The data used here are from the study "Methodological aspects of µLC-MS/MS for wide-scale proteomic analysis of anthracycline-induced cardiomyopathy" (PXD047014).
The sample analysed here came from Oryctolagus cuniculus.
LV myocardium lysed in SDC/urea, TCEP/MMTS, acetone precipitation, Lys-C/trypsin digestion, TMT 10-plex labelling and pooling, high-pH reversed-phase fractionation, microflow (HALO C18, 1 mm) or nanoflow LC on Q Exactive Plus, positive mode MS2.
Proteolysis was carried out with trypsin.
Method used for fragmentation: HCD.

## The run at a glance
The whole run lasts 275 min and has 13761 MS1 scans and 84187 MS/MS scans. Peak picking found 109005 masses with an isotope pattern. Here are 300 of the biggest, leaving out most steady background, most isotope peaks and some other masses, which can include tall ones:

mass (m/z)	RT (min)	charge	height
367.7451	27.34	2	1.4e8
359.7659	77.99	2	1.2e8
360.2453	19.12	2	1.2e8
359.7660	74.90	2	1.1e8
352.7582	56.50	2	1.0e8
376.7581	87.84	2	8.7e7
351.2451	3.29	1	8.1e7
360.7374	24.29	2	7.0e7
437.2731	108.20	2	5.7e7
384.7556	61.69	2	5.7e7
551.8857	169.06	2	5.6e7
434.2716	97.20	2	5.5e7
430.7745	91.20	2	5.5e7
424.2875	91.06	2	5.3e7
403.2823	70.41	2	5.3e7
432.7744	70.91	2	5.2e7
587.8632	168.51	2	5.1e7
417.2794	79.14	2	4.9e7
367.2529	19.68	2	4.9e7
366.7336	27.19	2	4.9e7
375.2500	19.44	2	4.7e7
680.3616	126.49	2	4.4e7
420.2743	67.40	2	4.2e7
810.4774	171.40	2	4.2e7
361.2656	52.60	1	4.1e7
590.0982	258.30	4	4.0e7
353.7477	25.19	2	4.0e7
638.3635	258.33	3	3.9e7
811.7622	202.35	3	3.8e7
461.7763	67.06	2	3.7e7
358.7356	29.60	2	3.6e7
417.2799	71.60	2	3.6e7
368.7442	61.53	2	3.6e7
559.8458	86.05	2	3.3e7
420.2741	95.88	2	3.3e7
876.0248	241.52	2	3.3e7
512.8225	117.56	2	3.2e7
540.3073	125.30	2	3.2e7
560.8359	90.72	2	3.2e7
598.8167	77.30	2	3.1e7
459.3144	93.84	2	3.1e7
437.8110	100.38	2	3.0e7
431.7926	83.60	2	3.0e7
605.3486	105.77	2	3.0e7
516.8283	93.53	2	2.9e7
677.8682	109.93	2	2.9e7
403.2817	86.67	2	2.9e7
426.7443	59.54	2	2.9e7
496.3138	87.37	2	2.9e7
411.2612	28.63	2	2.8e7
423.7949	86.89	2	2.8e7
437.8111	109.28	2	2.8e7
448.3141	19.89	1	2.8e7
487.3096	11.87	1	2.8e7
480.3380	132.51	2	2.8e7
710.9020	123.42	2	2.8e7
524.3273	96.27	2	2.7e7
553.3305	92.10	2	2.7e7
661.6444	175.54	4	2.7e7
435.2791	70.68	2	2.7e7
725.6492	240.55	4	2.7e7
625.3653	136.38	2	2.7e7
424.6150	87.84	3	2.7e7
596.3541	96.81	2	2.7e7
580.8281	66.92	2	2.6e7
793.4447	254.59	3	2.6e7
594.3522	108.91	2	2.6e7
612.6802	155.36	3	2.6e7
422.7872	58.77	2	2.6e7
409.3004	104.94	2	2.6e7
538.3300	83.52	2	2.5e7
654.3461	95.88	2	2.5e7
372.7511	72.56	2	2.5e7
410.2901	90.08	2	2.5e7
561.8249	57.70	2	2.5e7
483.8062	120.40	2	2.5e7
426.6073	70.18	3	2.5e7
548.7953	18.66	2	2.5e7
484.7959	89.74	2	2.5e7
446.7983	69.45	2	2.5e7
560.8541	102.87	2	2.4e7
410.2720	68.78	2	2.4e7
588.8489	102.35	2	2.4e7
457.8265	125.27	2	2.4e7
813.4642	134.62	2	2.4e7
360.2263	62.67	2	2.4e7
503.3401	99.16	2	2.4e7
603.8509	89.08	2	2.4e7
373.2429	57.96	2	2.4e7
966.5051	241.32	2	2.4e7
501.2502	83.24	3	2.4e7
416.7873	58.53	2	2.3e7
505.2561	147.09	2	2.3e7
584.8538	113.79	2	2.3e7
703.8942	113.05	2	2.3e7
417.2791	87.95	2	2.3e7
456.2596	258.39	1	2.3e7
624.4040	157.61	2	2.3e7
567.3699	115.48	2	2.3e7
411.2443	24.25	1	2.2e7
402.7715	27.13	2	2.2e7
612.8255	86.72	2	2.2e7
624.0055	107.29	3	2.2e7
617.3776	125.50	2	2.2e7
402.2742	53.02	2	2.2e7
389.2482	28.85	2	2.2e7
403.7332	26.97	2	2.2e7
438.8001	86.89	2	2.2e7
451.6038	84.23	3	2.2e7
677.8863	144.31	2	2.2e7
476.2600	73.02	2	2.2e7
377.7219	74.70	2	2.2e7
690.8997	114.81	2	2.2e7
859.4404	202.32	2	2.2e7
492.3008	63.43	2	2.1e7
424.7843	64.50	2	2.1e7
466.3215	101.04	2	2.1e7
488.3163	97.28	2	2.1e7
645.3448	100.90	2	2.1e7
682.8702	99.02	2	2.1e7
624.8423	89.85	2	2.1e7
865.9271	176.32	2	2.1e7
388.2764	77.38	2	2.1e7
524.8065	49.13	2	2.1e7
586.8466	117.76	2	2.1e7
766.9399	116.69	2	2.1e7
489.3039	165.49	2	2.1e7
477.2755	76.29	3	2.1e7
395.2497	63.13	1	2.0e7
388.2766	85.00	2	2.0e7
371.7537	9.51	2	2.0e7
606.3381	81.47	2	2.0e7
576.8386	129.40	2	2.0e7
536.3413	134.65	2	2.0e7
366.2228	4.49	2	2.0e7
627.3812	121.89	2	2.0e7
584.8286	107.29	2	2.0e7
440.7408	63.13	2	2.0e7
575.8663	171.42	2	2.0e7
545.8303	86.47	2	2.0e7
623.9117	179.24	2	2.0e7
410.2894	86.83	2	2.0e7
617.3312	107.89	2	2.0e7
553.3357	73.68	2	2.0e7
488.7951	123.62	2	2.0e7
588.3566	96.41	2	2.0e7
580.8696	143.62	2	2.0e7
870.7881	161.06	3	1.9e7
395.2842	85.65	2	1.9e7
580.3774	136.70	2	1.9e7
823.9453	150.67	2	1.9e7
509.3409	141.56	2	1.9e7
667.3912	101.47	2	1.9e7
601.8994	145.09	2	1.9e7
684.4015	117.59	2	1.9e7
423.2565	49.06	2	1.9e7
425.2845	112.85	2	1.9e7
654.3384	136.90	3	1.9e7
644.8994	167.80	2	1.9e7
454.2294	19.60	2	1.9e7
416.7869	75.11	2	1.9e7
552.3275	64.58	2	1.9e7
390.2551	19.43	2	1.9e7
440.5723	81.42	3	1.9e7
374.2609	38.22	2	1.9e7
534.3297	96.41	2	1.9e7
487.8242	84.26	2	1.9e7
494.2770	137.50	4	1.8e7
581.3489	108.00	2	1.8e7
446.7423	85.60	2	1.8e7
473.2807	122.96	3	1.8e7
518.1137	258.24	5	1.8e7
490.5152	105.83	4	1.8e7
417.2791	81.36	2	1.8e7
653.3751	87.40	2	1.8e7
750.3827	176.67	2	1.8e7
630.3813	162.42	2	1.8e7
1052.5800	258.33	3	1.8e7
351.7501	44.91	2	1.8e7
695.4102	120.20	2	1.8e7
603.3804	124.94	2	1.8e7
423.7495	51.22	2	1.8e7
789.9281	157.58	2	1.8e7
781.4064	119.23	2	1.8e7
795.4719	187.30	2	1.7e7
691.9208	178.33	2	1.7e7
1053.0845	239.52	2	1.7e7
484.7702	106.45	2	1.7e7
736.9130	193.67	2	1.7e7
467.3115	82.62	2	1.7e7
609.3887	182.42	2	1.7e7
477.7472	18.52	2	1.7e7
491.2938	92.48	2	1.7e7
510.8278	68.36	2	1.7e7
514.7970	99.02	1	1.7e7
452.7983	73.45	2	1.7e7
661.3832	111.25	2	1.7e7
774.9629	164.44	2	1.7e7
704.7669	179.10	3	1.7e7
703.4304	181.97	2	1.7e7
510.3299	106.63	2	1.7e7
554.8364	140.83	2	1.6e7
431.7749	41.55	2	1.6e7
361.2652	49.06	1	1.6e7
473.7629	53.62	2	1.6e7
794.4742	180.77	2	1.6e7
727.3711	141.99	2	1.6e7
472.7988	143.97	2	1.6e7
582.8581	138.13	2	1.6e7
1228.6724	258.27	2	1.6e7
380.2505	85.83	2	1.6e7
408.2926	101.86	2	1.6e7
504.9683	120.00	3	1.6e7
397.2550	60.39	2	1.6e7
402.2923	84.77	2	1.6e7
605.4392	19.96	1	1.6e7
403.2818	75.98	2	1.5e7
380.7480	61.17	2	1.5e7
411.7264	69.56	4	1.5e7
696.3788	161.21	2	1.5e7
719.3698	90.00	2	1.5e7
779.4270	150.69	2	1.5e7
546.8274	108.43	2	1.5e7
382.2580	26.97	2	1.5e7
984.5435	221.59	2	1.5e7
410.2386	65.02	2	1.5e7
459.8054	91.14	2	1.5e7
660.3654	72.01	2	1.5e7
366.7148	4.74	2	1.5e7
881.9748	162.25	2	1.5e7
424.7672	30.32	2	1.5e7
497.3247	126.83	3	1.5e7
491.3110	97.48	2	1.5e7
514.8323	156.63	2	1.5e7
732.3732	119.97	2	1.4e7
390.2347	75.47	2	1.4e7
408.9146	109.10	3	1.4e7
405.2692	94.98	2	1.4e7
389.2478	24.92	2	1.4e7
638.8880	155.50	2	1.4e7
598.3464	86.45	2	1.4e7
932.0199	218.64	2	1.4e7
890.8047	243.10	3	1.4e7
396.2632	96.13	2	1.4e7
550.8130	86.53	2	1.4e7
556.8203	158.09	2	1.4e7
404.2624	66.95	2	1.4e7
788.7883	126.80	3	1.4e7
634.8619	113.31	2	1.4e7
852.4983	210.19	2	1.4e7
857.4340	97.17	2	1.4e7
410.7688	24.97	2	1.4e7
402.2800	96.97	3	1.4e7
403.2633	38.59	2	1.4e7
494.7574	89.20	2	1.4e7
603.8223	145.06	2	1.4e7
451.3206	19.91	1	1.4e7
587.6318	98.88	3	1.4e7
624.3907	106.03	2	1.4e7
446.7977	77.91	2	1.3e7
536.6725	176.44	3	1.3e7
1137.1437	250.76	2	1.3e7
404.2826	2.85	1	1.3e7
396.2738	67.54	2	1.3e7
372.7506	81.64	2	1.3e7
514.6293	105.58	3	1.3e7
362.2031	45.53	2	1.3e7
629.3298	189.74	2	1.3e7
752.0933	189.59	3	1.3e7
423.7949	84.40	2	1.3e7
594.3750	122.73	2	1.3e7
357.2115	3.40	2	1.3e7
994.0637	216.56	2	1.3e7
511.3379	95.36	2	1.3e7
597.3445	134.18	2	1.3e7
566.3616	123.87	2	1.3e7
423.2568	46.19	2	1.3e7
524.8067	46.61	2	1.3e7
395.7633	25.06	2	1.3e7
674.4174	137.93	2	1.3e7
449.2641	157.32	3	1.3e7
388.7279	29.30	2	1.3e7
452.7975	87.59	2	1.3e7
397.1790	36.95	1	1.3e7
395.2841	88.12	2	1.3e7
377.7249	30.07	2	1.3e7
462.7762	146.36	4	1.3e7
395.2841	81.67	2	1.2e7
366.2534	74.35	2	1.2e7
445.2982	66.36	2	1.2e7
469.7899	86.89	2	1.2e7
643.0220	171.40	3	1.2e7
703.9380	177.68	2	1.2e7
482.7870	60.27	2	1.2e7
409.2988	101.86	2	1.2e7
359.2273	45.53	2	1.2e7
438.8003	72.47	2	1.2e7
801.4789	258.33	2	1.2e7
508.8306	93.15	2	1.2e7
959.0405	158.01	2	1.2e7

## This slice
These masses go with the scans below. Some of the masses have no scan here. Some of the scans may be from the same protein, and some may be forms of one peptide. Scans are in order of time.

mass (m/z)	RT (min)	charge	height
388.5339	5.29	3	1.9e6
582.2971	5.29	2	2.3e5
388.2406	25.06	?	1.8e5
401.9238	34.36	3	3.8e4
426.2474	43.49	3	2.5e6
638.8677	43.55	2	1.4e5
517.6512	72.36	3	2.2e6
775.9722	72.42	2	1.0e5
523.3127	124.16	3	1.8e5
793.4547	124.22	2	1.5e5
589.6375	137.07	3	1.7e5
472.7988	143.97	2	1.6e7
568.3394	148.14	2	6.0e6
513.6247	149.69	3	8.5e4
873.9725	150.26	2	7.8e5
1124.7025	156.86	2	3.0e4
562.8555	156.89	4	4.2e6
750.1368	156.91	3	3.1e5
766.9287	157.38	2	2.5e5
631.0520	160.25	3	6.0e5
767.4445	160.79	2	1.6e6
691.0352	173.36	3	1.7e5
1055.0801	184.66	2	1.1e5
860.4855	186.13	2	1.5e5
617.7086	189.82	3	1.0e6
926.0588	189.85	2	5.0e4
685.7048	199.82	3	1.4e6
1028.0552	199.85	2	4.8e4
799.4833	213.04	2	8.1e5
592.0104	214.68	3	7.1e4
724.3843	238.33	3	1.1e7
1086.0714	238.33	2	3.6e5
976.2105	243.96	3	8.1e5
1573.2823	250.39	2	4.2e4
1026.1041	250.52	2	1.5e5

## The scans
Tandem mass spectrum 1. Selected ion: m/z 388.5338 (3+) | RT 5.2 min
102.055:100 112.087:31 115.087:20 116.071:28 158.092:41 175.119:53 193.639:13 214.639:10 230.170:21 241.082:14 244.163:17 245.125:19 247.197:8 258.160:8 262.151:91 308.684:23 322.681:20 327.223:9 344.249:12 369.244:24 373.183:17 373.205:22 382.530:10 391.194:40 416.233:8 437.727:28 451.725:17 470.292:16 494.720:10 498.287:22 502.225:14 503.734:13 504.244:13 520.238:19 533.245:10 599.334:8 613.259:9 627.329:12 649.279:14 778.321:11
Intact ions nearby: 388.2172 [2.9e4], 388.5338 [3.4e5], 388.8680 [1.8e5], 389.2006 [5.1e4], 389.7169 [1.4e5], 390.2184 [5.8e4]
Identified fragments: 175.119 -> y1 +R, 262.151 -> y2 +S, 391.194 -> y3 +E, 520.238 -> y4 +E, 649.279 -> y5 +E, 778.321 -> y6 +E, 193.639 -> b1++ +(tmt)-R, 258.160 -> b2++ +E, 322.681 -> b3++ +E, 451.725 -> b5++ +EE, 158.092 -> y1-NH3, 245.125 -> y2-NH3, 373.183 -> y3-H2O, 502.225 -> y4-H2O, 498.287 -> b2-NH3, 627.329 -> b3-NH3, 382.530 -> precursor-H2O+++, 102.055 -> immonium E, 112.087 -> immonium R-NH3, 230.170 -> tag ion
Match: (tmt)-REEEESR - firm, 99%
Protein: Troponin T, cardiac muscle (TNNT2, P09741)

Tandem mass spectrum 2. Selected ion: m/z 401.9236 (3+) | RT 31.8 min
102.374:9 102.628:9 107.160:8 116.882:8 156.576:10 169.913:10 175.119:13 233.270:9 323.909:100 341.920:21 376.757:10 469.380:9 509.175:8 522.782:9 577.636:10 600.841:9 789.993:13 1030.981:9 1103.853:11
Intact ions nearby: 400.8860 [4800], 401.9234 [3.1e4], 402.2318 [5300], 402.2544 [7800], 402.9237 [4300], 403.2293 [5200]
Identified fragments: no assignments
Match: no confident match

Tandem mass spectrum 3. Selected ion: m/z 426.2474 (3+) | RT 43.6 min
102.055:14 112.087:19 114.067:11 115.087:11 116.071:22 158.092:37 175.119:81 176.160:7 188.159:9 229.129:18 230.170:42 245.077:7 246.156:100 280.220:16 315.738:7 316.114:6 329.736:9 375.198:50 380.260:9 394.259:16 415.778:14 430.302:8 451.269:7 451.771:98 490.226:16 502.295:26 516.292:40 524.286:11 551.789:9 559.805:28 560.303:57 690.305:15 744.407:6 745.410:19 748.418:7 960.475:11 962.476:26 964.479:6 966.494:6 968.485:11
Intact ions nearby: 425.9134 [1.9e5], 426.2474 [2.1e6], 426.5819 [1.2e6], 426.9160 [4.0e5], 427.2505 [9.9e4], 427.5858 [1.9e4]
Identified fragments: 175.119 -> y1 +R, 246.156 -> y2 +A, 375.198 -> y3 +E, 490.226 -> y4 +D, 690.305 -> y6 +AE, 329.736 -> b2++ +(tmt)-K(tmt)A, 394.259 -> b3++ +E, 451.771 -> b4++ +D, 516.292 -> b5++ +E, 158.092 -> y1-NH3, 229.129 -> y2-NH3, 245.077 -> internal ED, 316.114 -> internal AED, 102.055 -> immonium E, 112.087 -> immonium R-NH3, 230.170 -> tag ion
Match: (tmt)-K(tmt)AEDEAR - firm, 99%
Protein: Troponin T, cardiac muscle (TNNT2, P09741)

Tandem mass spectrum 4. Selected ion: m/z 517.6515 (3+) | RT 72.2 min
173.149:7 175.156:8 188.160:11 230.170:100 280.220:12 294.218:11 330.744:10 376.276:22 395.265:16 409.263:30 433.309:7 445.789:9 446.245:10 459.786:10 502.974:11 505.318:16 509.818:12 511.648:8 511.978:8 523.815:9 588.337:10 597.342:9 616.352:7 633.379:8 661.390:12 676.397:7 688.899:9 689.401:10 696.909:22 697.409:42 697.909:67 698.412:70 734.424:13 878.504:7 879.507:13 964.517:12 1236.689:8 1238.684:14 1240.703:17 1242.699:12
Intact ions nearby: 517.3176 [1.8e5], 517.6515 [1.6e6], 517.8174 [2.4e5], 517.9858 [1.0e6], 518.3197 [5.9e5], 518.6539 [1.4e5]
Identified fragments: 376.276 -> y1 +K(tmt), 505.318 -> y2 +E, 633.379 -> y3 +Q, 734.424 -> y4 +T, 964.517 -> y6 +TE, 294.218 -> b1++ +(tmt)-K(tmt), 409.263 -> b3++ +TE, 459.786 -> b4++ +T, 523.815 -> b5++ +Q, 588.337 -> b6++ +E, 616.352 -> y3-NH3, 511.648 -> precursor-H2O+++, 511.978 -> precursor-NH3+++, 230.170 -> tag ion
Match: (tmt)-K(tmt)TETQEK(tmt) - firm, 99%
Protein: Thymosin beta-4 (TMSB4, P34032)

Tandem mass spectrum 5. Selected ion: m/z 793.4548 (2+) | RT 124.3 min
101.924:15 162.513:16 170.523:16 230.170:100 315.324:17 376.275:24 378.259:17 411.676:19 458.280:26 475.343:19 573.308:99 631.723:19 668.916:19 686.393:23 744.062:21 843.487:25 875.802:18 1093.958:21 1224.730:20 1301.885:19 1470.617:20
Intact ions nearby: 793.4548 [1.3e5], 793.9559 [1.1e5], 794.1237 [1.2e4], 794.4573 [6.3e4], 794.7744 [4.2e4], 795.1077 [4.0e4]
Identified fragments: 376.275 -> y1 +K(tmt), 843.487 -> y6, 458.280 -> b2 +(tmt)-VE, 573.308 -> b3 +D, 686.393 -> b4 +L, 230.170 -> tag ion
Match: (tmt)-VEDLGPGNAQK(tmt) - good, 85%
Protein: Mitochondrial carrier homolog 2 (MTCH2, G1SQW0)

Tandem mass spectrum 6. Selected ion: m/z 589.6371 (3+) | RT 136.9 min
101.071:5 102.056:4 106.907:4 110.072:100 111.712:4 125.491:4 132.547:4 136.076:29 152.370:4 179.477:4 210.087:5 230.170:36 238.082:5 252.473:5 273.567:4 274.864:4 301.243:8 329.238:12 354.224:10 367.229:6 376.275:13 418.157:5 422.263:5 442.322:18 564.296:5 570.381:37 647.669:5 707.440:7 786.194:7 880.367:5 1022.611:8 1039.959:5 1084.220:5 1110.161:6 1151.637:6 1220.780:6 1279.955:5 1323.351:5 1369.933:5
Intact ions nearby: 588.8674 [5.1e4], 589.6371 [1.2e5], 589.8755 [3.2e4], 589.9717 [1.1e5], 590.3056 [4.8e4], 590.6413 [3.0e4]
Identified fragments: 376.275 -> y1 +K(tmt), 329.238 -> b1 +(tmt)-V, 442.322 -> b2 +L, 570.381 -> b3 +Q, 707.440 -> b4 +H, 354.224 -> b4++, 880.367 -> y5-NH3, 301.243 -> a1, 101.071 -> immonium Q, 102.056 -> immonium E, 110.072 -> immonium H, 136.076 -> immonium Y, 230.170 -> tag ion
Match: (tmt)-VLQHYQEC(mmts)DK(tmt) - firm, 99%
Protein: Mitochondrial carrier homolog 2 (MTCH2, G1SQW0)

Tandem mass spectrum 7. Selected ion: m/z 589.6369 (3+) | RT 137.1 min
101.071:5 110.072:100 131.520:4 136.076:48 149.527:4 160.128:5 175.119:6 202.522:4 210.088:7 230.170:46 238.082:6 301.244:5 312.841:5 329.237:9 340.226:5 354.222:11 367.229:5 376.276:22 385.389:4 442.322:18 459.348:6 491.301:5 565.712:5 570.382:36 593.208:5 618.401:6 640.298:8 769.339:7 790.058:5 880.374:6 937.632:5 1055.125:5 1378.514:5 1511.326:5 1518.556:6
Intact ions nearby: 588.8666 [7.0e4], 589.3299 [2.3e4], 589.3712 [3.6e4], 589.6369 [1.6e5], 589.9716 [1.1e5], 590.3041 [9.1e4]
Same precursor as scan 6 and at about the same time. Recurring here: that scan's b1, b2, b3, b4++ and y1.
Identified fragments: 376.276 -> y1 +K(tmt), 491.301 -> y2 +D, 640.298 -> y3 +C(mmts), 769.339 -> y4 +E, 329.237 -> b1 +(tmt)-V, 442.322 -> b2 +L, 570.382 -> b3 +Q, 354.222 -> b4++ +H, 880.374 -> y5-NH3, 301.244 -> a1, 101.071 -> immonium Q, 110.072 -> immonium H, 136.076 -> immonium Y, 230.170 -> tag ion
Match: (tmt)-VLQHYQEC(mmts)DK(tmt) - firm, 99%
Protein: Mitochondrial carrier homolog 2 (MTCH2, G1SQW0)

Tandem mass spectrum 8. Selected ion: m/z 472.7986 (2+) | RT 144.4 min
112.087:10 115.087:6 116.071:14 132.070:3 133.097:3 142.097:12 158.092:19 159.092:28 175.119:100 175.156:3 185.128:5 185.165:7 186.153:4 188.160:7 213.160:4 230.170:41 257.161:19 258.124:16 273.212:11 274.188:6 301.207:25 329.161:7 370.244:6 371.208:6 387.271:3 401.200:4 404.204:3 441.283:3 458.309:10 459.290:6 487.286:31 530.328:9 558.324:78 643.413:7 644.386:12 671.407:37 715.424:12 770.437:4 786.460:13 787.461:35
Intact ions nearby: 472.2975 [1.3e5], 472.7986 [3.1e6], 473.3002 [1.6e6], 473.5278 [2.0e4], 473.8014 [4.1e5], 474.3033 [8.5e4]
Identified fragments: no assignments
Match: no confident match

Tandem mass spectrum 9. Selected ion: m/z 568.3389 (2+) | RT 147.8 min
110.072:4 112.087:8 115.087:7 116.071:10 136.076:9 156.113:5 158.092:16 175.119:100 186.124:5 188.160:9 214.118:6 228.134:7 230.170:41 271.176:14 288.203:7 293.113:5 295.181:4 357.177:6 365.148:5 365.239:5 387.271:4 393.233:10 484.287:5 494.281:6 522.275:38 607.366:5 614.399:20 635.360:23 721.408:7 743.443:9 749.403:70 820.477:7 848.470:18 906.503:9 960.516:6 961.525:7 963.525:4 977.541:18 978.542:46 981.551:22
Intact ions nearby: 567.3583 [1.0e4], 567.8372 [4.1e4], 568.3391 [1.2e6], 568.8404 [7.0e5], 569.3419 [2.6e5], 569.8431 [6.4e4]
Identified fragments: 175.119 -> y1 +R, 288.203 -> y2 +L, 387.271 -> y3 +V, 614.399 -> y5 +IN, 743.443 -> y6 +E, 393.233 -> b1 +(tmt)-Y, 522.275 -> b2 +E, 635.360 -> b3 +I, 749.403 -> b4 +N, 848.470 -> b5 +V, 158.092 -> y1-NH3, 271.176 -> y2-NH3, 484.287 -> y4-NH3, 365.239 -> a1, 494.281 -> a2, 607.366 -> a3, 721.408 -> a4, 820.477 -> a5, 186.124 -> internal NV-CO, 214.118 -> internal NV, 228.134 -> internal IN, 357.177 -> internal EIN, 112.087 -> immonium R-NH3, 136.076 -> immonium Y, 230.170 -> tag ion
Match: (tmt)-YEINVLR - firm, 99%
Protein: Troponin T, cardiac muscle (TNNT2, P09741)

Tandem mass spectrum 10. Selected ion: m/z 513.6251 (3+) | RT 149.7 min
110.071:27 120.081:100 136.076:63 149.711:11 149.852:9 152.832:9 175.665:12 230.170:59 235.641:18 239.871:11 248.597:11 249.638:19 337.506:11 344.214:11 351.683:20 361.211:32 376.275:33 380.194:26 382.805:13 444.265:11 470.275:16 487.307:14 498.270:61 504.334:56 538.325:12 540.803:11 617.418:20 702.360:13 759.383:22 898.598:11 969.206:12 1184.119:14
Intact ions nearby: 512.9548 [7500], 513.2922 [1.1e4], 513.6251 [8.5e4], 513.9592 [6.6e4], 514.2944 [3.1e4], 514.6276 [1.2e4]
Identified fragments: 376.275 -> y1 +K(tmt), 504.334 -> y2 +Q, 617.418 -> y3 +I, 361.211 -> b1 +(tmt)-M, 498.270 -> b2 +H, 249.638 -> b2++, 702.360 -> b4 +FG, 351.683 -> b4++, 759.383 -> b5 +G, 380.194 -> b5++, 487.307 -> y2-NH3, 470.275 -> a2, 110.071 -> immonium H, 120.081 -> immonium F, 136.076 -> immonium Y, 230.170 -> tag ion
Match: (tmt)-MHFGGYIQK(tmt) - firm, 99%
Protein: Troponin T, cardiac muscle (TNNT2, P09741)

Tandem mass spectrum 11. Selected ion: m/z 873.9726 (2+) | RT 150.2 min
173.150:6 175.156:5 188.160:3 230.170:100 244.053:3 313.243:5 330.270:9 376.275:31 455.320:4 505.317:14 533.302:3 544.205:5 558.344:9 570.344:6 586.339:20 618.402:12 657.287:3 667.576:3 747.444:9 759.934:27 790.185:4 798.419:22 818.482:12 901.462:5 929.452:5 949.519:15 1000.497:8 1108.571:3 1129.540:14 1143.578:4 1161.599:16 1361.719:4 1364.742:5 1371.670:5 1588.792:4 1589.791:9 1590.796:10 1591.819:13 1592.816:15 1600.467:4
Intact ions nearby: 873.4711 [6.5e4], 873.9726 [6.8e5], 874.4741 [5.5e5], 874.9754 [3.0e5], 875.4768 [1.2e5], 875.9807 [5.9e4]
Identified fragments: 376.275 -> y1 +K(tmt), 505.317 -> y2 +E, 618.402 -> y3 +I, 747.444 -> y4 +E, 818.482 -> y5 +A, 949.519 -> y6 +M, 1161.599 -> y8 +PD, 759.934 -> y9++ +K(tmt), 586.339 -> b3 +(ac)-ADK(tmt), 798.419 -> b5 +PD, 929.452 -> b6 +M, 1000.497 -> b7 +A, 1129.540 -> b8 +E, 1371.670 -> b10 +IE, 558.344 -> a3, 901.462 -> a6, 455.320 -> internal K(tmt)P, 544.205 -> internal PDMAE, 570.344 -> internal DK(tmt)P, 657.287 -> internal PDMAEI, 230.170 -> tag ion
Match: (ac)-ADK(tmt)PDMAEIEK(tmt) - firm, 99%
Protein: Thymosin beta-4 (TMSB4, P34032)

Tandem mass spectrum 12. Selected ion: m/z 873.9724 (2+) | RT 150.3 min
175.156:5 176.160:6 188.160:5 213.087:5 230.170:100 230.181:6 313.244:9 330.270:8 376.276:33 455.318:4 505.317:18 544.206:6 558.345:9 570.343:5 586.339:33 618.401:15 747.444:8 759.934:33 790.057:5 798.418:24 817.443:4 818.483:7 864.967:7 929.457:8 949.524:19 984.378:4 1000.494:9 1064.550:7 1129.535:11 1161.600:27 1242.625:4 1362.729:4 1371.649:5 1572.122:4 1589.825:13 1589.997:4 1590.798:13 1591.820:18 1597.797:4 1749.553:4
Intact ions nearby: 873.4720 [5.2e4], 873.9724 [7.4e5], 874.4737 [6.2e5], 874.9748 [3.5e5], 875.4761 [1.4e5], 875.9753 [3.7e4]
The same precursor as scan 11 and at about the same time. The peaks in common include scan 11's y1, y2, y3, y4, y5, y6, y8 and y9++.
Identified fragments: 376.276 -> y1 +K(tmt), 505.317 -> y2 +E, 618.401 -> y3 +I, 747.444 -> y4 +E, 818.483 -> y5 +A, 949.524 -> y6 +M, 1064.550 -> y7 +D, 1161.600 -> y8 +P, 759.934 -> y9++ +K(tmt), 817.443 -> y10++ +D, 586.339 -> b3 +(ac)-ADK(tmt), 798.418 -> b5 +PD, 929.457 -> b6 +M, 1000.494 -> b7 +A, 1129.535 -> b8 +E, 1242.625 -> b9 +I, 558.345 -> a3, 864.967 -> precursor-H2O++, 213.087 -> internal PD, 455.318 -> internal K(tmt)P, 544.206 -> internal PDMAE, 570.343 -> internal DK(tmt)P, 230.170 -> tag ion
Match: (ac)-ADK(tmt)PDMAEIEK(tmt) - firm, 99%
Protein: Thymosin beta-4 (TMSB4, P34032)

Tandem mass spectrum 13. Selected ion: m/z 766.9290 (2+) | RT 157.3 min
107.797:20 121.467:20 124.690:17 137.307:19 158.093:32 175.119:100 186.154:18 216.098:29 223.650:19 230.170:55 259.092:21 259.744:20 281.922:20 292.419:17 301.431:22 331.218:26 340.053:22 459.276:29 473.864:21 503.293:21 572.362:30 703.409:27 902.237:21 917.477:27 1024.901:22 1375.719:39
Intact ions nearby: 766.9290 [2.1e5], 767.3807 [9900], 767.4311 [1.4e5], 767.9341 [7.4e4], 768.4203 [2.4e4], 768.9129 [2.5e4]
Identified fragments: 175.119 -> y1 +R, 503.293 -> y4 +SQL, 703.409 -> y6 +SI, 331.218 -> b1 +(tmt)-T, 459.276 -> b2 +Q, 572.362 -> b3 +L, 917.477 -> b6 +EES, 158.093 -> y1-NH3, 216.098 -> internal SQ, 259.092 -> internal EE, 230.170 -> tag ion
Match: (tmt)-TQLEESISQLR - firm, 99%
Protein: MICOS complex subunit (A0A5F9DRT6)

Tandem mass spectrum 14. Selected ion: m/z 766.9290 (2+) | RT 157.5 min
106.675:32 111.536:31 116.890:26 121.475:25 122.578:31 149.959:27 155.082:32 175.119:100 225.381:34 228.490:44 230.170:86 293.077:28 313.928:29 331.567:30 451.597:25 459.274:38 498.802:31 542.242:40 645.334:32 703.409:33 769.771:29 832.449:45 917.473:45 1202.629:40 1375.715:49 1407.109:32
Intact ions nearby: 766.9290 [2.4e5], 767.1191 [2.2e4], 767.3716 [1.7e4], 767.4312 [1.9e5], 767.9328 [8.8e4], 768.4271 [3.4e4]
The same precursor as scan 13 and at about the same time. Shared peaks include scan 13's b2, b6, y1 and y6.
Identified fragments: 175.119 -> y1 +R, 703.409 -> y6, 832.449 -> y7 +E, 1202.629 -> y10 +QLE, 459.274 -> b2 +(tmt)-TQ, 917.473 -> b6, 230.170 -> tag ion
Match: (tmt)-TQLEESISQLR - firm, 99%
Protein: MICOS complex subunit (A0A5F9DRT6)

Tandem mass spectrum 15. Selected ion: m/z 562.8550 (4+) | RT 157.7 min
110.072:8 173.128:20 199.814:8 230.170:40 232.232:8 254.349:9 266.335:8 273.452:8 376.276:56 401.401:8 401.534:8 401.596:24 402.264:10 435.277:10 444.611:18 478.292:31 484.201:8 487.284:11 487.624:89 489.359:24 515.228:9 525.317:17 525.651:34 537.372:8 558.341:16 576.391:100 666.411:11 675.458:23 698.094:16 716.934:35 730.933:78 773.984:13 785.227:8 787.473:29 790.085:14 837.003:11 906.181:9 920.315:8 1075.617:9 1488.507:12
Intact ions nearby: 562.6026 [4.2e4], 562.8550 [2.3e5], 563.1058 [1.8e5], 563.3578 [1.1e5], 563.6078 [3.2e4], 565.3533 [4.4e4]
Identified fragments: 376.276 -> y1 +K(tmt), 489.359 -> y2 +L, 576.391 -> y3 +S, 675.458 -> y4 +V, 537.372 -> b3++ +(tmt)-K(tmt)K(tmt)E, 401.596 -> b4+++ +E, 666.411 -> b5++ +E, 444.611 -> b5+++, 730.933 -> b6++ +E, 487.624 -> b6+++, 787.473 -> b7++ +L, 525.317 -> b7+++, 837.003 -> b8++ +V, 558.341 -> b8+++, 230.170 -> tag ion
Match: (tmt)-K(tmt)K(tmt)EEEELVSLK(tmt) - firm, 99%
Protein: Troponin T, cardiac muscle (TNNT2, P09741)

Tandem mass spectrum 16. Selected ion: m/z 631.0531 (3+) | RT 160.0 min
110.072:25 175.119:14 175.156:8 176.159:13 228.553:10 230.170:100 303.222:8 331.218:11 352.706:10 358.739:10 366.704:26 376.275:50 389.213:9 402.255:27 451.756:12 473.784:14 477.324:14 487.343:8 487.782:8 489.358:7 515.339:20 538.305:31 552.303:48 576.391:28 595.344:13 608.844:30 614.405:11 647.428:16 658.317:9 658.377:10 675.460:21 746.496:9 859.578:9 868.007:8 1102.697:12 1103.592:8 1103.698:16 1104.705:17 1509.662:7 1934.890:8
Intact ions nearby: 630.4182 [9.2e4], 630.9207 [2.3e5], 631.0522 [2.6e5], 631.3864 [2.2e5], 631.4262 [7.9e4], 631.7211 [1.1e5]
Against scan 15, the neutral mass is about 357.25 Da lighter. The peaks in common include that scan's y1, y2, y3 and y4. Shifted by that mass, divided by the ion's charge: scan 15's b3++ to 358.739 (b2++ here), b5++ to 487.782 (b4++ here), b6++ to 552.303 (b5++ here), b7++ to 608.844 (b6++ here), b8++ to 658.377 (b7++ here).
Identified fragments: 376.275 -> y1 +K(tmt), 489.358 -> y2 +L, 576.391 -> y3 +S, 675.460 -> y4 +V, 358.739 -> b2++ +(tmt)-K(tmt)E, 487.782 -> b4++ +EE, 1103.592 -> b5 +E, 552.303 -> b5++, 608.844 -> b6++ +L, 658.377 -> b7++ +V, 230.170 -> tag ion
Match: (tmt)-K(tmt)EEEELVSLK(tmt) - firm, 99%
Protein: Troponin T, cardiac muscle (TNNT2, P09741)

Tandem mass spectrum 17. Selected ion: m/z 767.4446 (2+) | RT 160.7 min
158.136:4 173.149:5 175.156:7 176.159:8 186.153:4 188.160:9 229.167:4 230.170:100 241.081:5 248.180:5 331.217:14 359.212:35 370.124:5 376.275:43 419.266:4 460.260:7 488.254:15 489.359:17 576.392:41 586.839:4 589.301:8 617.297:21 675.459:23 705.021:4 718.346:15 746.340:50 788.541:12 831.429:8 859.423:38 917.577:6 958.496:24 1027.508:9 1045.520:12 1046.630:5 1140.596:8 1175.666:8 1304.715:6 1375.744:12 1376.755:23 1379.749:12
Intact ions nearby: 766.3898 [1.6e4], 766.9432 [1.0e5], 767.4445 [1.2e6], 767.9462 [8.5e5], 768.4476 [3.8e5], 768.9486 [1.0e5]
Relative to scan 16, the neutral mass is about 357.26 Da lighter. Shared peaks include that scan's y1, y2, y3 and y4. Moved by the same mass: that scan's b5 to 746.340 (b4 here).
Identified fragments: 376.275 -> y1 +K(tmt), 489.359 -> y2 +L, 576.392 -> y3 +S, 675.459 -> y4 +V, 788.541 -> y5 +L, 917.577 -> y6 +E, 1046.630 -> y7 +E, 1175.666 -> y8 +E, 359.212 -> b1 +(tmt)-E, 488.254 -> b2 +E, 617.297 -> b3 +E, 746.340 -> b4 +E, 859.423 -> b5 +L, 958.496 -> b6 +V, 1045.520 -> b7 +S, 1027.508 -> b7-H2O, 1140.596 -> b8-H2O, 331.217 -> a1, 460.260 -> a2, 589.301 -> a3, 718.346 -> a4, 831.429 -> a5, 230.170 -> tag ion
Match: (tmt)-EEEELVSLK(tmt) - firm, 99%
Protein: Troponin T, cardiac muscle (TNNT2, P09741)

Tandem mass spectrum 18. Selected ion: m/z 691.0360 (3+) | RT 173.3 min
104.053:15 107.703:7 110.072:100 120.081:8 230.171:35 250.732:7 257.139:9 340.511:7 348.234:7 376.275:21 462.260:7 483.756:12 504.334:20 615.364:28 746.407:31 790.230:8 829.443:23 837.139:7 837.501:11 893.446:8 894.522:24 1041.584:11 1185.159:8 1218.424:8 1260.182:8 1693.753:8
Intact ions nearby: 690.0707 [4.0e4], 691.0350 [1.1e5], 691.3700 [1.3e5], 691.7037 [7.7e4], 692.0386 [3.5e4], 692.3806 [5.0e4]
Against scan 10, the neutral mass is about 532.23 Da heavier. Shared peaks include that scan's y1 and y2. Shifted by that mass: that scan's b1 to 893.446 (b6 here).
Identified fragments: 376.275 -> y1 +K(tmt), 504.334 -> y2 +Q, 837.501 -> y5 +GYI, 894.522 -> y6 +G, 1041.584 -> y7 +F, 615.364 -> b4, 746.407 -> b5 +M, 893.446 -> b6 +M(ox), 829.443 -> b6-CH4SO, 104.053 -> immonium M, 110.072 -> immonium H, 120.081 -> immonium F, 230.171 -> tag ion
Match: (tmt)-ALSNMM(ox)HFGGYIQK(tmt) - good, 95%
Protein: Troponin T, cardiac muscle (TNNT2, P09741)

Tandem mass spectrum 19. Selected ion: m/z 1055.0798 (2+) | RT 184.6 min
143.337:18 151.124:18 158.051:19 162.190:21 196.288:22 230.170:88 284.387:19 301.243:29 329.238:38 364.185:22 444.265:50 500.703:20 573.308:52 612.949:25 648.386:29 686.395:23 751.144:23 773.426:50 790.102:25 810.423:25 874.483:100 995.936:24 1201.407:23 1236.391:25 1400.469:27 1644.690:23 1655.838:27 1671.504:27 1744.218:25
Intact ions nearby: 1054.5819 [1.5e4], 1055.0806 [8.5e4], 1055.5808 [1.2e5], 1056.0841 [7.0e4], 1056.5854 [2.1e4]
Identified fragments: 648.386 -> y4, 874.483 -> y6 +PE, 329.238 -> b1 +(tmt)-V, 444.265 -> b2 +D, 573.308 -> b3 +E, 686.395 -> b4 +L, 773.426 -> b5 +S, 301.243 -> a1, 364.185 -> internal SLY, 230.170 -> tag ion
Match: (tmt)-VDELSLYSVPEGQSK(tmt) - firm, 99%
Protein: MICOS complex subunit (A0A5F9DRT6)

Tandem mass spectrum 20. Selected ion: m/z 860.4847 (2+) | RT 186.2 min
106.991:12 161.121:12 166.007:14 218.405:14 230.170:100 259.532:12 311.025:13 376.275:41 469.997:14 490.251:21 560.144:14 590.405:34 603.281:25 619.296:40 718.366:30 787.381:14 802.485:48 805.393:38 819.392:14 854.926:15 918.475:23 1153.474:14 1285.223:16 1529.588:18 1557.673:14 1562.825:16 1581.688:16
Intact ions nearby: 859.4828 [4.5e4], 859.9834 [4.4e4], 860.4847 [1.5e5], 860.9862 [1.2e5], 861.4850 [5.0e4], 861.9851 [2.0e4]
Identified fragments: 376.275 -> y1 +K(tmt), 590.405 -> y3 +TI, 802.485 -> y5 +PD, 490.251 -> b2 +(tmt)-ME, 619.296 -> b3 +E, 718.366 -> b4 +V, 805.393 -> b5 +S, 918.475 -> b6 +L, 787.381 -> b5-H2O, 230.170 -> tag ion
Match: (tmt)-MEEVSLPDTIK(tmt) - firm, 99%
Protein: Prostaglandin reductase 2 (PTGR2, G1SRP8)

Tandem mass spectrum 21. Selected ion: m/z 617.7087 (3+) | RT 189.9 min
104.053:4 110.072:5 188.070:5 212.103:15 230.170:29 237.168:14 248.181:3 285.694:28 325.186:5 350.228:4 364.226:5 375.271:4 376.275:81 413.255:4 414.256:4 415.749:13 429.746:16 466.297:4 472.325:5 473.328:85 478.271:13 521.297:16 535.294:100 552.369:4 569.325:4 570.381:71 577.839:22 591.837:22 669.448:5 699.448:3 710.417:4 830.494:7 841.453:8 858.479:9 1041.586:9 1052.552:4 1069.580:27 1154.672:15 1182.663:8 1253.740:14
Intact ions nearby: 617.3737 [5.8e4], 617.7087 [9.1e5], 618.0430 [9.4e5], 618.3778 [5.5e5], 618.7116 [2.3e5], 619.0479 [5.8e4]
Identified fragments: 376.275 -> y1 +K(tmt), 473.328 -> y2 +P, 237.168 -> y2++, 570.381 -> y3 +P, 285.694 -> y3++, 669.448 -> y4 +V, 364.226 -> b4++, 858.479 -> b5 +M, 429.746 -> b5++, 478.271 -> b6++ +P, 1069.580 -> b7 +N, 535.294 -> b7++, 1182.663 -> b8 +L, 591.837 -> b8++, 552.369 -> y3-H2O, 466.297 -> b2-NH3, 710.417 -> b4-NH3, 841.453 -> b5-NH3, 1052.552 -> b7-NH3, 830.494 -> a5, 1041.586 -> a7, 1154.672 -> a8, 212.103 -> internal PN, 325.186 -> internal PNL, 104.053 -> immonium M, 230.170 -> tag ion
Match: (tmt)-PRPFMPNLVPPK(tmt) - firm, 99%
Protein: Troponin T, cardiac muscle (TNNT2, P09741)

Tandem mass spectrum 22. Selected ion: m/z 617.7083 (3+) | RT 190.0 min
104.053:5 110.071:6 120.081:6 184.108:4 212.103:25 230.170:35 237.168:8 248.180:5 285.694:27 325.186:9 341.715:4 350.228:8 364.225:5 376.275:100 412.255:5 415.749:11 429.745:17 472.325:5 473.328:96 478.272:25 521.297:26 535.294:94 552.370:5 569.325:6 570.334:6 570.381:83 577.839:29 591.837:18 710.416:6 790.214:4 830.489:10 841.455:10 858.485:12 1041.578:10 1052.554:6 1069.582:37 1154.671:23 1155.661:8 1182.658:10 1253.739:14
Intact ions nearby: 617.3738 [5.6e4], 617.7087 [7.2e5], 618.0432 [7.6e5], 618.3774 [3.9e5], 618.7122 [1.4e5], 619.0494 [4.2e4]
Same precursor as scan 21 and at about the same time. Shared peaks include that scan's b7++, b8, b8++, y1, y2, y2++, y3 and y3++.
Identified fragments: 376.275 -> y1 +K(tmt), 473.328 -> y2 +P, 237.168 -> y2++, 570.381 -> y3 +P, 285.694 -> y3++, 364.225 -> b4++, 858.485 -> b5 +M, 429.745 -> b5++, 478.272 -> b6++ +P, 1069.582 -> b7 +N, 535.294 -> b7++, 1182.658 -> b8 +L, 591.837 -> b8++, 552.370 -> y3-H2O, 710.416 -> b4-NH3, 841.455 -> b5-NH3, 1052.554 -> b7-NH3, 830.489 -> a5, 1154.671 -> a8, 184.108 -> internal PN-CO, 212.103 -> internal PN, 325.186 -> internal PNL, 104.053 -> immonium M, 120.081 -> immonium F, 230.170 -> tag ion
Match: (tmt)-PRPFMPNLVPPK(tmt) - firm, 99%
Protein: Troponin T, cardiac muscle (TNNT2, P09741)

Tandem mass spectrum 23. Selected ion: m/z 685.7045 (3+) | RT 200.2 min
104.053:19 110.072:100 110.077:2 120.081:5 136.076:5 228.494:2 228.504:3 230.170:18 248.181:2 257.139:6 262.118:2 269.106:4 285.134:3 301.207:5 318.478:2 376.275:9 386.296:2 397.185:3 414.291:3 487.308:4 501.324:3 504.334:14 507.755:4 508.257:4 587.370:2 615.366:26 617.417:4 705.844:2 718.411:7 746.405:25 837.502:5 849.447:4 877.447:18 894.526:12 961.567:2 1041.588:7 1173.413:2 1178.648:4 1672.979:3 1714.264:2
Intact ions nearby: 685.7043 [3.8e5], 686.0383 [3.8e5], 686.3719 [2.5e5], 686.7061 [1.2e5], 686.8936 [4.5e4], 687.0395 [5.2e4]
Against scan 18, the neutral mass is about 15.99 Da lighter. The peaks in common include that scan's b4, b5, y1, y2, y5, y6 and y7. Shifted by that mass: that scan's b6 to 877.447.
Identified fragments: 376.275 -> y1 +K(tmt), 504.334 -> y2 +Q, 617.417 -> y3 +I, 837.502 -> y5 +GY, 894.526 -> y6 +G, 1041.588 -> y7 +F, 1178.648 -> y8 +H, 301.207 -> b1 +(tmt)-A, 414.291 -> b2 +L, 501.324 -> b3 +S, 615.366 -> b4 +N, 746.405 -> b5 +M, 877.447 -> b6 +M, 507.755 -> b7++ +H, 487.308 -> y2-NH3, 386.296 -> a2, 587.370 -> a4, 718.411 -> a5, 849.447 -> a6, 257.139 -> internal HF-CO, 262.118 -> internal FGG, 269.106 -> internal MH, 285.134 -> internal HF, 104.053 -> immonium M, 110.072 -> immonium H, 120.081 -> immonium F, 136.076 -> immonium Y, 230.170 -> tag ion, 508.257 -> b7++ isotope
Match: (tmt)-ALSNMMHFGGYIQK(tmt) - firm, 99%
Protein: Troponin T, cardiac muscle (TNNT2, P09741)

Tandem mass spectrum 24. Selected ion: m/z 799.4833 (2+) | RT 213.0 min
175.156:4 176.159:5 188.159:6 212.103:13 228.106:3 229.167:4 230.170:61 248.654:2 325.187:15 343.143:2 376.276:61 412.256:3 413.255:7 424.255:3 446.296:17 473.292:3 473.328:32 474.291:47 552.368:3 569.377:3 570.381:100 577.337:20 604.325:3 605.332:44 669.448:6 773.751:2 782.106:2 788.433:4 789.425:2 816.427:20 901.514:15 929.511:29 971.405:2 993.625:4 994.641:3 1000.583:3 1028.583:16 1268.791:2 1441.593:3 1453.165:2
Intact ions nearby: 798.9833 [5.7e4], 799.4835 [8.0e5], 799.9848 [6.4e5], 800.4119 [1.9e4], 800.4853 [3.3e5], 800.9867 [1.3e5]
Compared with scan 22, this peptide measures about 253.15 Da lighter. The peaks in common include that scan's y1, y2 and y3. Shifted by that mass: scan 22's b5 to 605.332 (b3 here), b7 to 816.427 (b5 here), b8 to 929.511 (b6 here).
Identified fragments: 376.276 -> y1 +K(tmt), 473.328 -> y2 +P, 570.381 -> y3 +P, 669.448 -> y4 +V, 993.625 -> y7 +PNL, 474.291 -> b2 +(tmt)-PF, 605.332 -> b3 +M, 816.427 -> b5 +PN, 929.511 -> b6 +L, 1028.583 -> b7 +V, 552.368 -> y3-H2O, 446.296 -> a2, 577.337 -> a3, 788.433 -> a5, 901.514 -> a6, 1000.583 -> a7, 212.103 -> internal PN, 325.187 -> internal PNL, 343.143 -> internal MPN, 424.255 -> internal PNLV, 230.170 -> tag ion
Match: (tmt)-PFMPNLVPPK(tmt) - firm, 99%
Protein: Troponin T, cardiac muscle (TNNT2, P09741)

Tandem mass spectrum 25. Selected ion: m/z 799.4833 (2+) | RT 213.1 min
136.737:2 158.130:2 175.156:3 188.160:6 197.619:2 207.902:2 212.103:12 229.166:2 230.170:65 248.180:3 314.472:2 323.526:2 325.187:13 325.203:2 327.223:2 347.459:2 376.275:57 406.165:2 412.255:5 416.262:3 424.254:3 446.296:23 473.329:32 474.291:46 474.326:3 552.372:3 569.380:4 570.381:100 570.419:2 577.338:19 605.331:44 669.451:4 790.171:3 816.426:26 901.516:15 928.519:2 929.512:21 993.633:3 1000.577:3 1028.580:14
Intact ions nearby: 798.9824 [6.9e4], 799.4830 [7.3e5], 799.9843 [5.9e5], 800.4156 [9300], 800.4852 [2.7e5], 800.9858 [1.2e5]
Same precursor as scan 24 and at about the same time. The peaks in common include that scan's b5, b6, b7, y1, y2, y3, y4 and y7.
Identified fragments: 376.275 -> y1 +K(tmt), 473.329 -> y2 +P, 570.381 -> y3 +P, 669.451 -> y4 +V, 993.633 -> y7 +PNL, 327.223 -> b1 +(tmt)-P, 474.291 -> b2 +F, 605.331 -> b3 +M, 816.426 -> b5 +PN, 929.512 -> b6 +L, 1028.580 -> b7 +V, 552.372 -> y3-H2O, 446.296 -> a2, 577.338 -> a3, 901.516 -> a6, 212.103 -> internal PN, 325.187 -> internal PNL, 424.254 -> internal PNLV, 230.170 -> tag ion
Match: (tmt)-PFMPNLVPPK(tmt) - firm, 99%
Protein: Troponin T, cardiac muscle (TNNT2, P09741)

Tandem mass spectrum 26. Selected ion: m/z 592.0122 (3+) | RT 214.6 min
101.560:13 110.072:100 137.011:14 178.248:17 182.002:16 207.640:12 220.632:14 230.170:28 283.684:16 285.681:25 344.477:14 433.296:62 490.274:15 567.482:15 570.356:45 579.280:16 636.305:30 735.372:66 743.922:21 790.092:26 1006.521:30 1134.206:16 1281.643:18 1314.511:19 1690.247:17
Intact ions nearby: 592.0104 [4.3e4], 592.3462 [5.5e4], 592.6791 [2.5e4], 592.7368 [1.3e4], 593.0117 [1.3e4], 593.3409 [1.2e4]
Identified fragments: 433.296 -> y2 +GK(tmt), 570.356 -> y3 +H, 285.681 -> y3++, 579.280 -> b3 +(tmt)-LC(mmts)S, 636.305 -> b4 +G, 735.372 -> b5 +V, 1006.521 -> b8 +LGT, 110.072 -> immonium H, 230.170 -> tag ion
Match: (tmt)-LC(mmts)SGVLGTVVHGK(tmt) - firm, 99%
Protein: Mitochondrial carrier homolog 2 (MTCH2, G1SQW0)

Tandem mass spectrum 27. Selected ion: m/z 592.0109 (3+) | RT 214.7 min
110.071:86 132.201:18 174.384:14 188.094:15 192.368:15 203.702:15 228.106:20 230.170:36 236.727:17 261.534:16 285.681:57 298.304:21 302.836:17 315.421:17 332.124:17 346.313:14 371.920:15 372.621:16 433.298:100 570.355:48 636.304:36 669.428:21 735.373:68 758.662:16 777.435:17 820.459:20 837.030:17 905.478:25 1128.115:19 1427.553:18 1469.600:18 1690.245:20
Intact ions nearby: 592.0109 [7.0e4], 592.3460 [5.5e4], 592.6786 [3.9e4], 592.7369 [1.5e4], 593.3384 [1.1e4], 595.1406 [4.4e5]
Same precursor as scan 26 and at about the same time. The peaks in common include scan 26's b4, b5, y2, y3 and y3++.
Identified fragments: 433.298 -> y2 +GK(tmt), 570.355 -> y3 +H, 285.681 -> y3++, 669.428 -> y4 +V, 636.304 -> b4, 735.373 -> b5 +V, 905.478 -> b7 +LG, 110.071 -> immonium H, 230.170 -> tag ion
Match: (tmt)-LC(mmts)SGVLGTVVHGK(tmt) - firm, 99%
Protein: Mitochondrial carrier homolog 2 (MTCH2, G1SQW0)

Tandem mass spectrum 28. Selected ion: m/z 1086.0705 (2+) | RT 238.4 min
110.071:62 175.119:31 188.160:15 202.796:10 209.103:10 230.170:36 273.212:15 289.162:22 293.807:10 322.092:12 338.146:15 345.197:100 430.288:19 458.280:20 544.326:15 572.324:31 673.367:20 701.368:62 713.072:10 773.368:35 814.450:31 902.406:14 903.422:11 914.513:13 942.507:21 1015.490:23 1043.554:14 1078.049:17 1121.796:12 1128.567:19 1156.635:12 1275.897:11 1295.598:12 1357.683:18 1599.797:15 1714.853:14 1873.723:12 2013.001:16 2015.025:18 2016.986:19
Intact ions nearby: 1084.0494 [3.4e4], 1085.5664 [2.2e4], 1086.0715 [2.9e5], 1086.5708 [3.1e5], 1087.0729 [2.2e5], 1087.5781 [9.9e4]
Identified fragments: 175.119 -> y1 +R, 289.162 -> y2 +N, 773.368 -> y6, 902.406 -> y7 +E, 1015.490 -> y8 +I, 1128.567 -> y9 +L, 1357.683 -> y11 +QT, 1599.797 -> y13 +EL, 345.197 -> b1 +(tmt)-D, 458.280 -> b2 +L, 572.324 -> b3 +N, 701.368 -> b4 +E, 814.450 -> b5 +L, 942.507 -> b6 +Q, 1043.554 -> b7 +T, 1156.635 -> b8 +L, 430.288 -> a2, 544.326 -> a3, 673.367 -> a4, 914.513 -> a6, 209.103 -> internal AH, 338.146 -> internal EAH, 110.071 -> immonium H, 230.170 -> tag ion
Match: (tmt)-DLNELQTLIEAHFENR - firm, 99%
Protein: Troponin T, cardiac muscle (TNNT2, P09741)

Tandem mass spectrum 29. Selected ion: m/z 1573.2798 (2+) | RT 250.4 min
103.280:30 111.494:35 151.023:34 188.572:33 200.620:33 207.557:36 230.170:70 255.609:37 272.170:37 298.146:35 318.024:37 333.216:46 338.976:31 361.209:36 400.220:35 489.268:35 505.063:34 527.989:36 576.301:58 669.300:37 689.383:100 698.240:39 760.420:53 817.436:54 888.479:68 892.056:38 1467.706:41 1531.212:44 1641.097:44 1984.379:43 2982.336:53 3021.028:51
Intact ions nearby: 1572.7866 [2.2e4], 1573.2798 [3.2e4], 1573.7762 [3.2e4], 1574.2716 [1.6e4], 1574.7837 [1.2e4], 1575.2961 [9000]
Identified fragments: 272.170 -> y2 +PR, 817.436 -> y7, 361.209 -> b1 +(tmt)-M, 489.268 -> b2 +Q, 576.301 -> b3 +S, 689.383 -> b4 +L, 760.420 -> b5 +A, 888.479 -> b6 +Q, 333.216 -> a1, 400.220 -> internal QSLA, 230.170 -> tag ion
Match: (tmt)-MQSLAQWGLDSYEYLQNAPPGFFPR picked at isotope +1 - fair, 80%; else (tmt)-MQSLAQWGLDSYEYLQN(deam)APPGFFPR - speculative, 5%
Either deamidation, or the instrument picked a heavier isotope.
Protein: MICOS complex subunit (A0A5F9DRT6)

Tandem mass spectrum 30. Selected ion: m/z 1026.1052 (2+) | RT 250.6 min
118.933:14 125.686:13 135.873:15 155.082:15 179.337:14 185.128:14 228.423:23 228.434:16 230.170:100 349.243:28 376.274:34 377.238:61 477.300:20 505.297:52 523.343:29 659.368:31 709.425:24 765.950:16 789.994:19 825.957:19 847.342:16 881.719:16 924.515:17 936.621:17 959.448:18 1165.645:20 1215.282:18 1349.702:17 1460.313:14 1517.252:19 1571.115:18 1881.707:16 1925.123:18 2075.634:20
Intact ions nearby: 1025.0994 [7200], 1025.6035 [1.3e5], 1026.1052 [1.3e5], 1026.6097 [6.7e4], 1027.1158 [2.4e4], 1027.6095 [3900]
Identified fragments: 376.274 -> y1 +K(tmt), 523.343 -> y2 +F, 709.425 -> y3 +W, 924.515 -> y5 +SQ, 1165.645 -> y7 +QL, 377.238 -> b1 +(tmt)-F, 505.297 -> b2 +Q, 659.368 -> b4 +PG, 349.243 -> a1, 477.300 -> a2, 230.170 -> tag ion
Match: (tmt)-FQPGILQLSQWFK(tmt) picked at isotope +1 - firm, 99%
Protein: Prostaglandin reductase 2 (PTGR2, G1SRP8)

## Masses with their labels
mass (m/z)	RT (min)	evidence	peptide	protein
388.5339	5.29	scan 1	(tmt)-REEEESR	TNNT2
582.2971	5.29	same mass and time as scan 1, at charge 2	(tmt)-REEEESR	TNNT2
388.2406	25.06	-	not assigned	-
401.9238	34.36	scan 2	not assigned	-
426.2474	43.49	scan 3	(tmt)-K(tmt)AEDEAR	TNNT2
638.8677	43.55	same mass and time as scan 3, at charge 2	(tmt)-K(tmt)AEDEAR	TNNT2
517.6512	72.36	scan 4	(tmt)-K(tmt)TETQEK(tmt)	TMSB4
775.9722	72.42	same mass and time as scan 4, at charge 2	(tmt)-K(tmt)TETQEK(tmt)	TMSB4
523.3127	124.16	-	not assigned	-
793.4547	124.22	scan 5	(tmt)-VEDLGPGNAQK(tmt)	MTCH2
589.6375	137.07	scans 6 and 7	(tmt)-VLQHYQEC(mmts)DK(tmt)	MTCH2
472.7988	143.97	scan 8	not assigned	-
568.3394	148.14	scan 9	(tmt)-YEINVLR	TNNT2
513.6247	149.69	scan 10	(tmt)-MHFGGYIQK(tmt)	TNNT2
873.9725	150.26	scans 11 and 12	(ac)-ADK(tmt)PDMAEIEK(tmt)	TMSB4
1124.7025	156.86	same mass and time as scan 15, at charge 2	(tmt)-K(tmt)K(tmt)EEEELVSLK(tmt)	TNNT2
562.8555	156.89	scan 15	(tmt)-K(tmt)K(tmt)EEEELVSLK(tmt)	TNNT2
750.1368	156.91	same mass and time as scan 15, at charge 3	(tmt)-K(tmt)K(tmt)EEEELVSLK(tmt)	TNNT2
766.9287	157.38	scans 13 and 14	(tmt)-TQLEESISQLR	MICOS complex subunit (A0A5F9DRT6)
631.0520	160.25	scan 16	(tmt)-K(tmt)EEEELVSLK(tmt)	TNNT2
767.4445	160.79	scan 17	(tmt)-EEEELVSLK(tmt)	TNNT2
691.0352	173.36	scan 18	(tmt)-ALSNMM(ox)HFGGYIQK(tmt)	TNNT2
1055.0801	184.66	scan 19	(tmt)-VDELSLYSVPEGQSK(tmt)	MICOS complex subunit (A0A5F9DRT6)
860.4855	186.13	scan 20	(tmt)-MEEVSLPDTIK(tmt)	PTGR2
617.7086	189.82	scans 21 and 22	(tmt)-PRPFMPNLVPPK(tmt)	TNNT2
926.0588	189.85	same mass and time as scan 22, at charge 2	(tmt)-PRPFMPNLVPPK(tmt)	TNNT2
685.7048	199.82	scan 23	(tmt)-ALSNMMHFGGYIQK(tmt)	TNNT2
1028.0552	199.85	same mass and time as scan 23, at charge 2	(tmt)-ALSNMMHFGGYIQK(tmt)	TNNT2
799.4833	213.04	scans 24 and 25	(tmt)-PFMPNLVPPK(tmt)	TNNT2
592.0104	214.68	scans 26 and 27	(tmt)-LC(mmts)SGVLGTVVHGK(tmt)	MTCH2
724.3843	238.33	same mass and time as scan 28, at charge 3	(tmt)-DLNELQTLIEAHFENR	TNNT2
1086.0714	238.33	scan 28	(tmt)-DLNELQTLIEAHFENR	TNNT2
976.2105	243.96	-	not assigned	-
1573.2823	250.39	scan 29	(tmt)-MQSLAQWGLDSYEYLQNAPPGFFPR picked at isotope +1 (uncertain)	MICOS complex subunit (A0A5F9DRT6)
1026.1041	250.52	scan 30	(tmt)-FQPGILQLSQWFK(tmt) picked at isotope +1	PTGR2

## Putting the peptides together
- Scans 1, 3, 9, 10, 15, 16, 17, 18, 21, 22, 23, 24, 25 and 28: 11 peptides of Troponin T, cardiac muscle (TNNT2, P09741). These scans cover residues 81-92, 112-138, 172-178, 180-186, 190-203 and 272-278 of its 301 residues.
- Scans 4, 11 and 12: 2 peptides of Thymosin beta-4 (TMSB4, P34032). These scans cover residues 2-12 and 20-26 of its 44 residues.
- Scans 5, 6, 7, 26 and 27: 3 peptides of Mitochondrial carrier homolog 2 (MTCH2, G1SQW0). These scans cover residues 78-111 of its 303 residues.
- Scans 13, 14, 19 and 29: 3 peptides of MICOS complex subunit (A0A5F9DRT6). These scans cover residues 34-48, 55-65 and 86-110 of its 195 residues.
- Scans 20 and 30: 2 peptides of Prostaglandin reductase 2 (PTGR2, G1SRP8). These scans cover residues 25-35 and 296-308 of its 351 residues.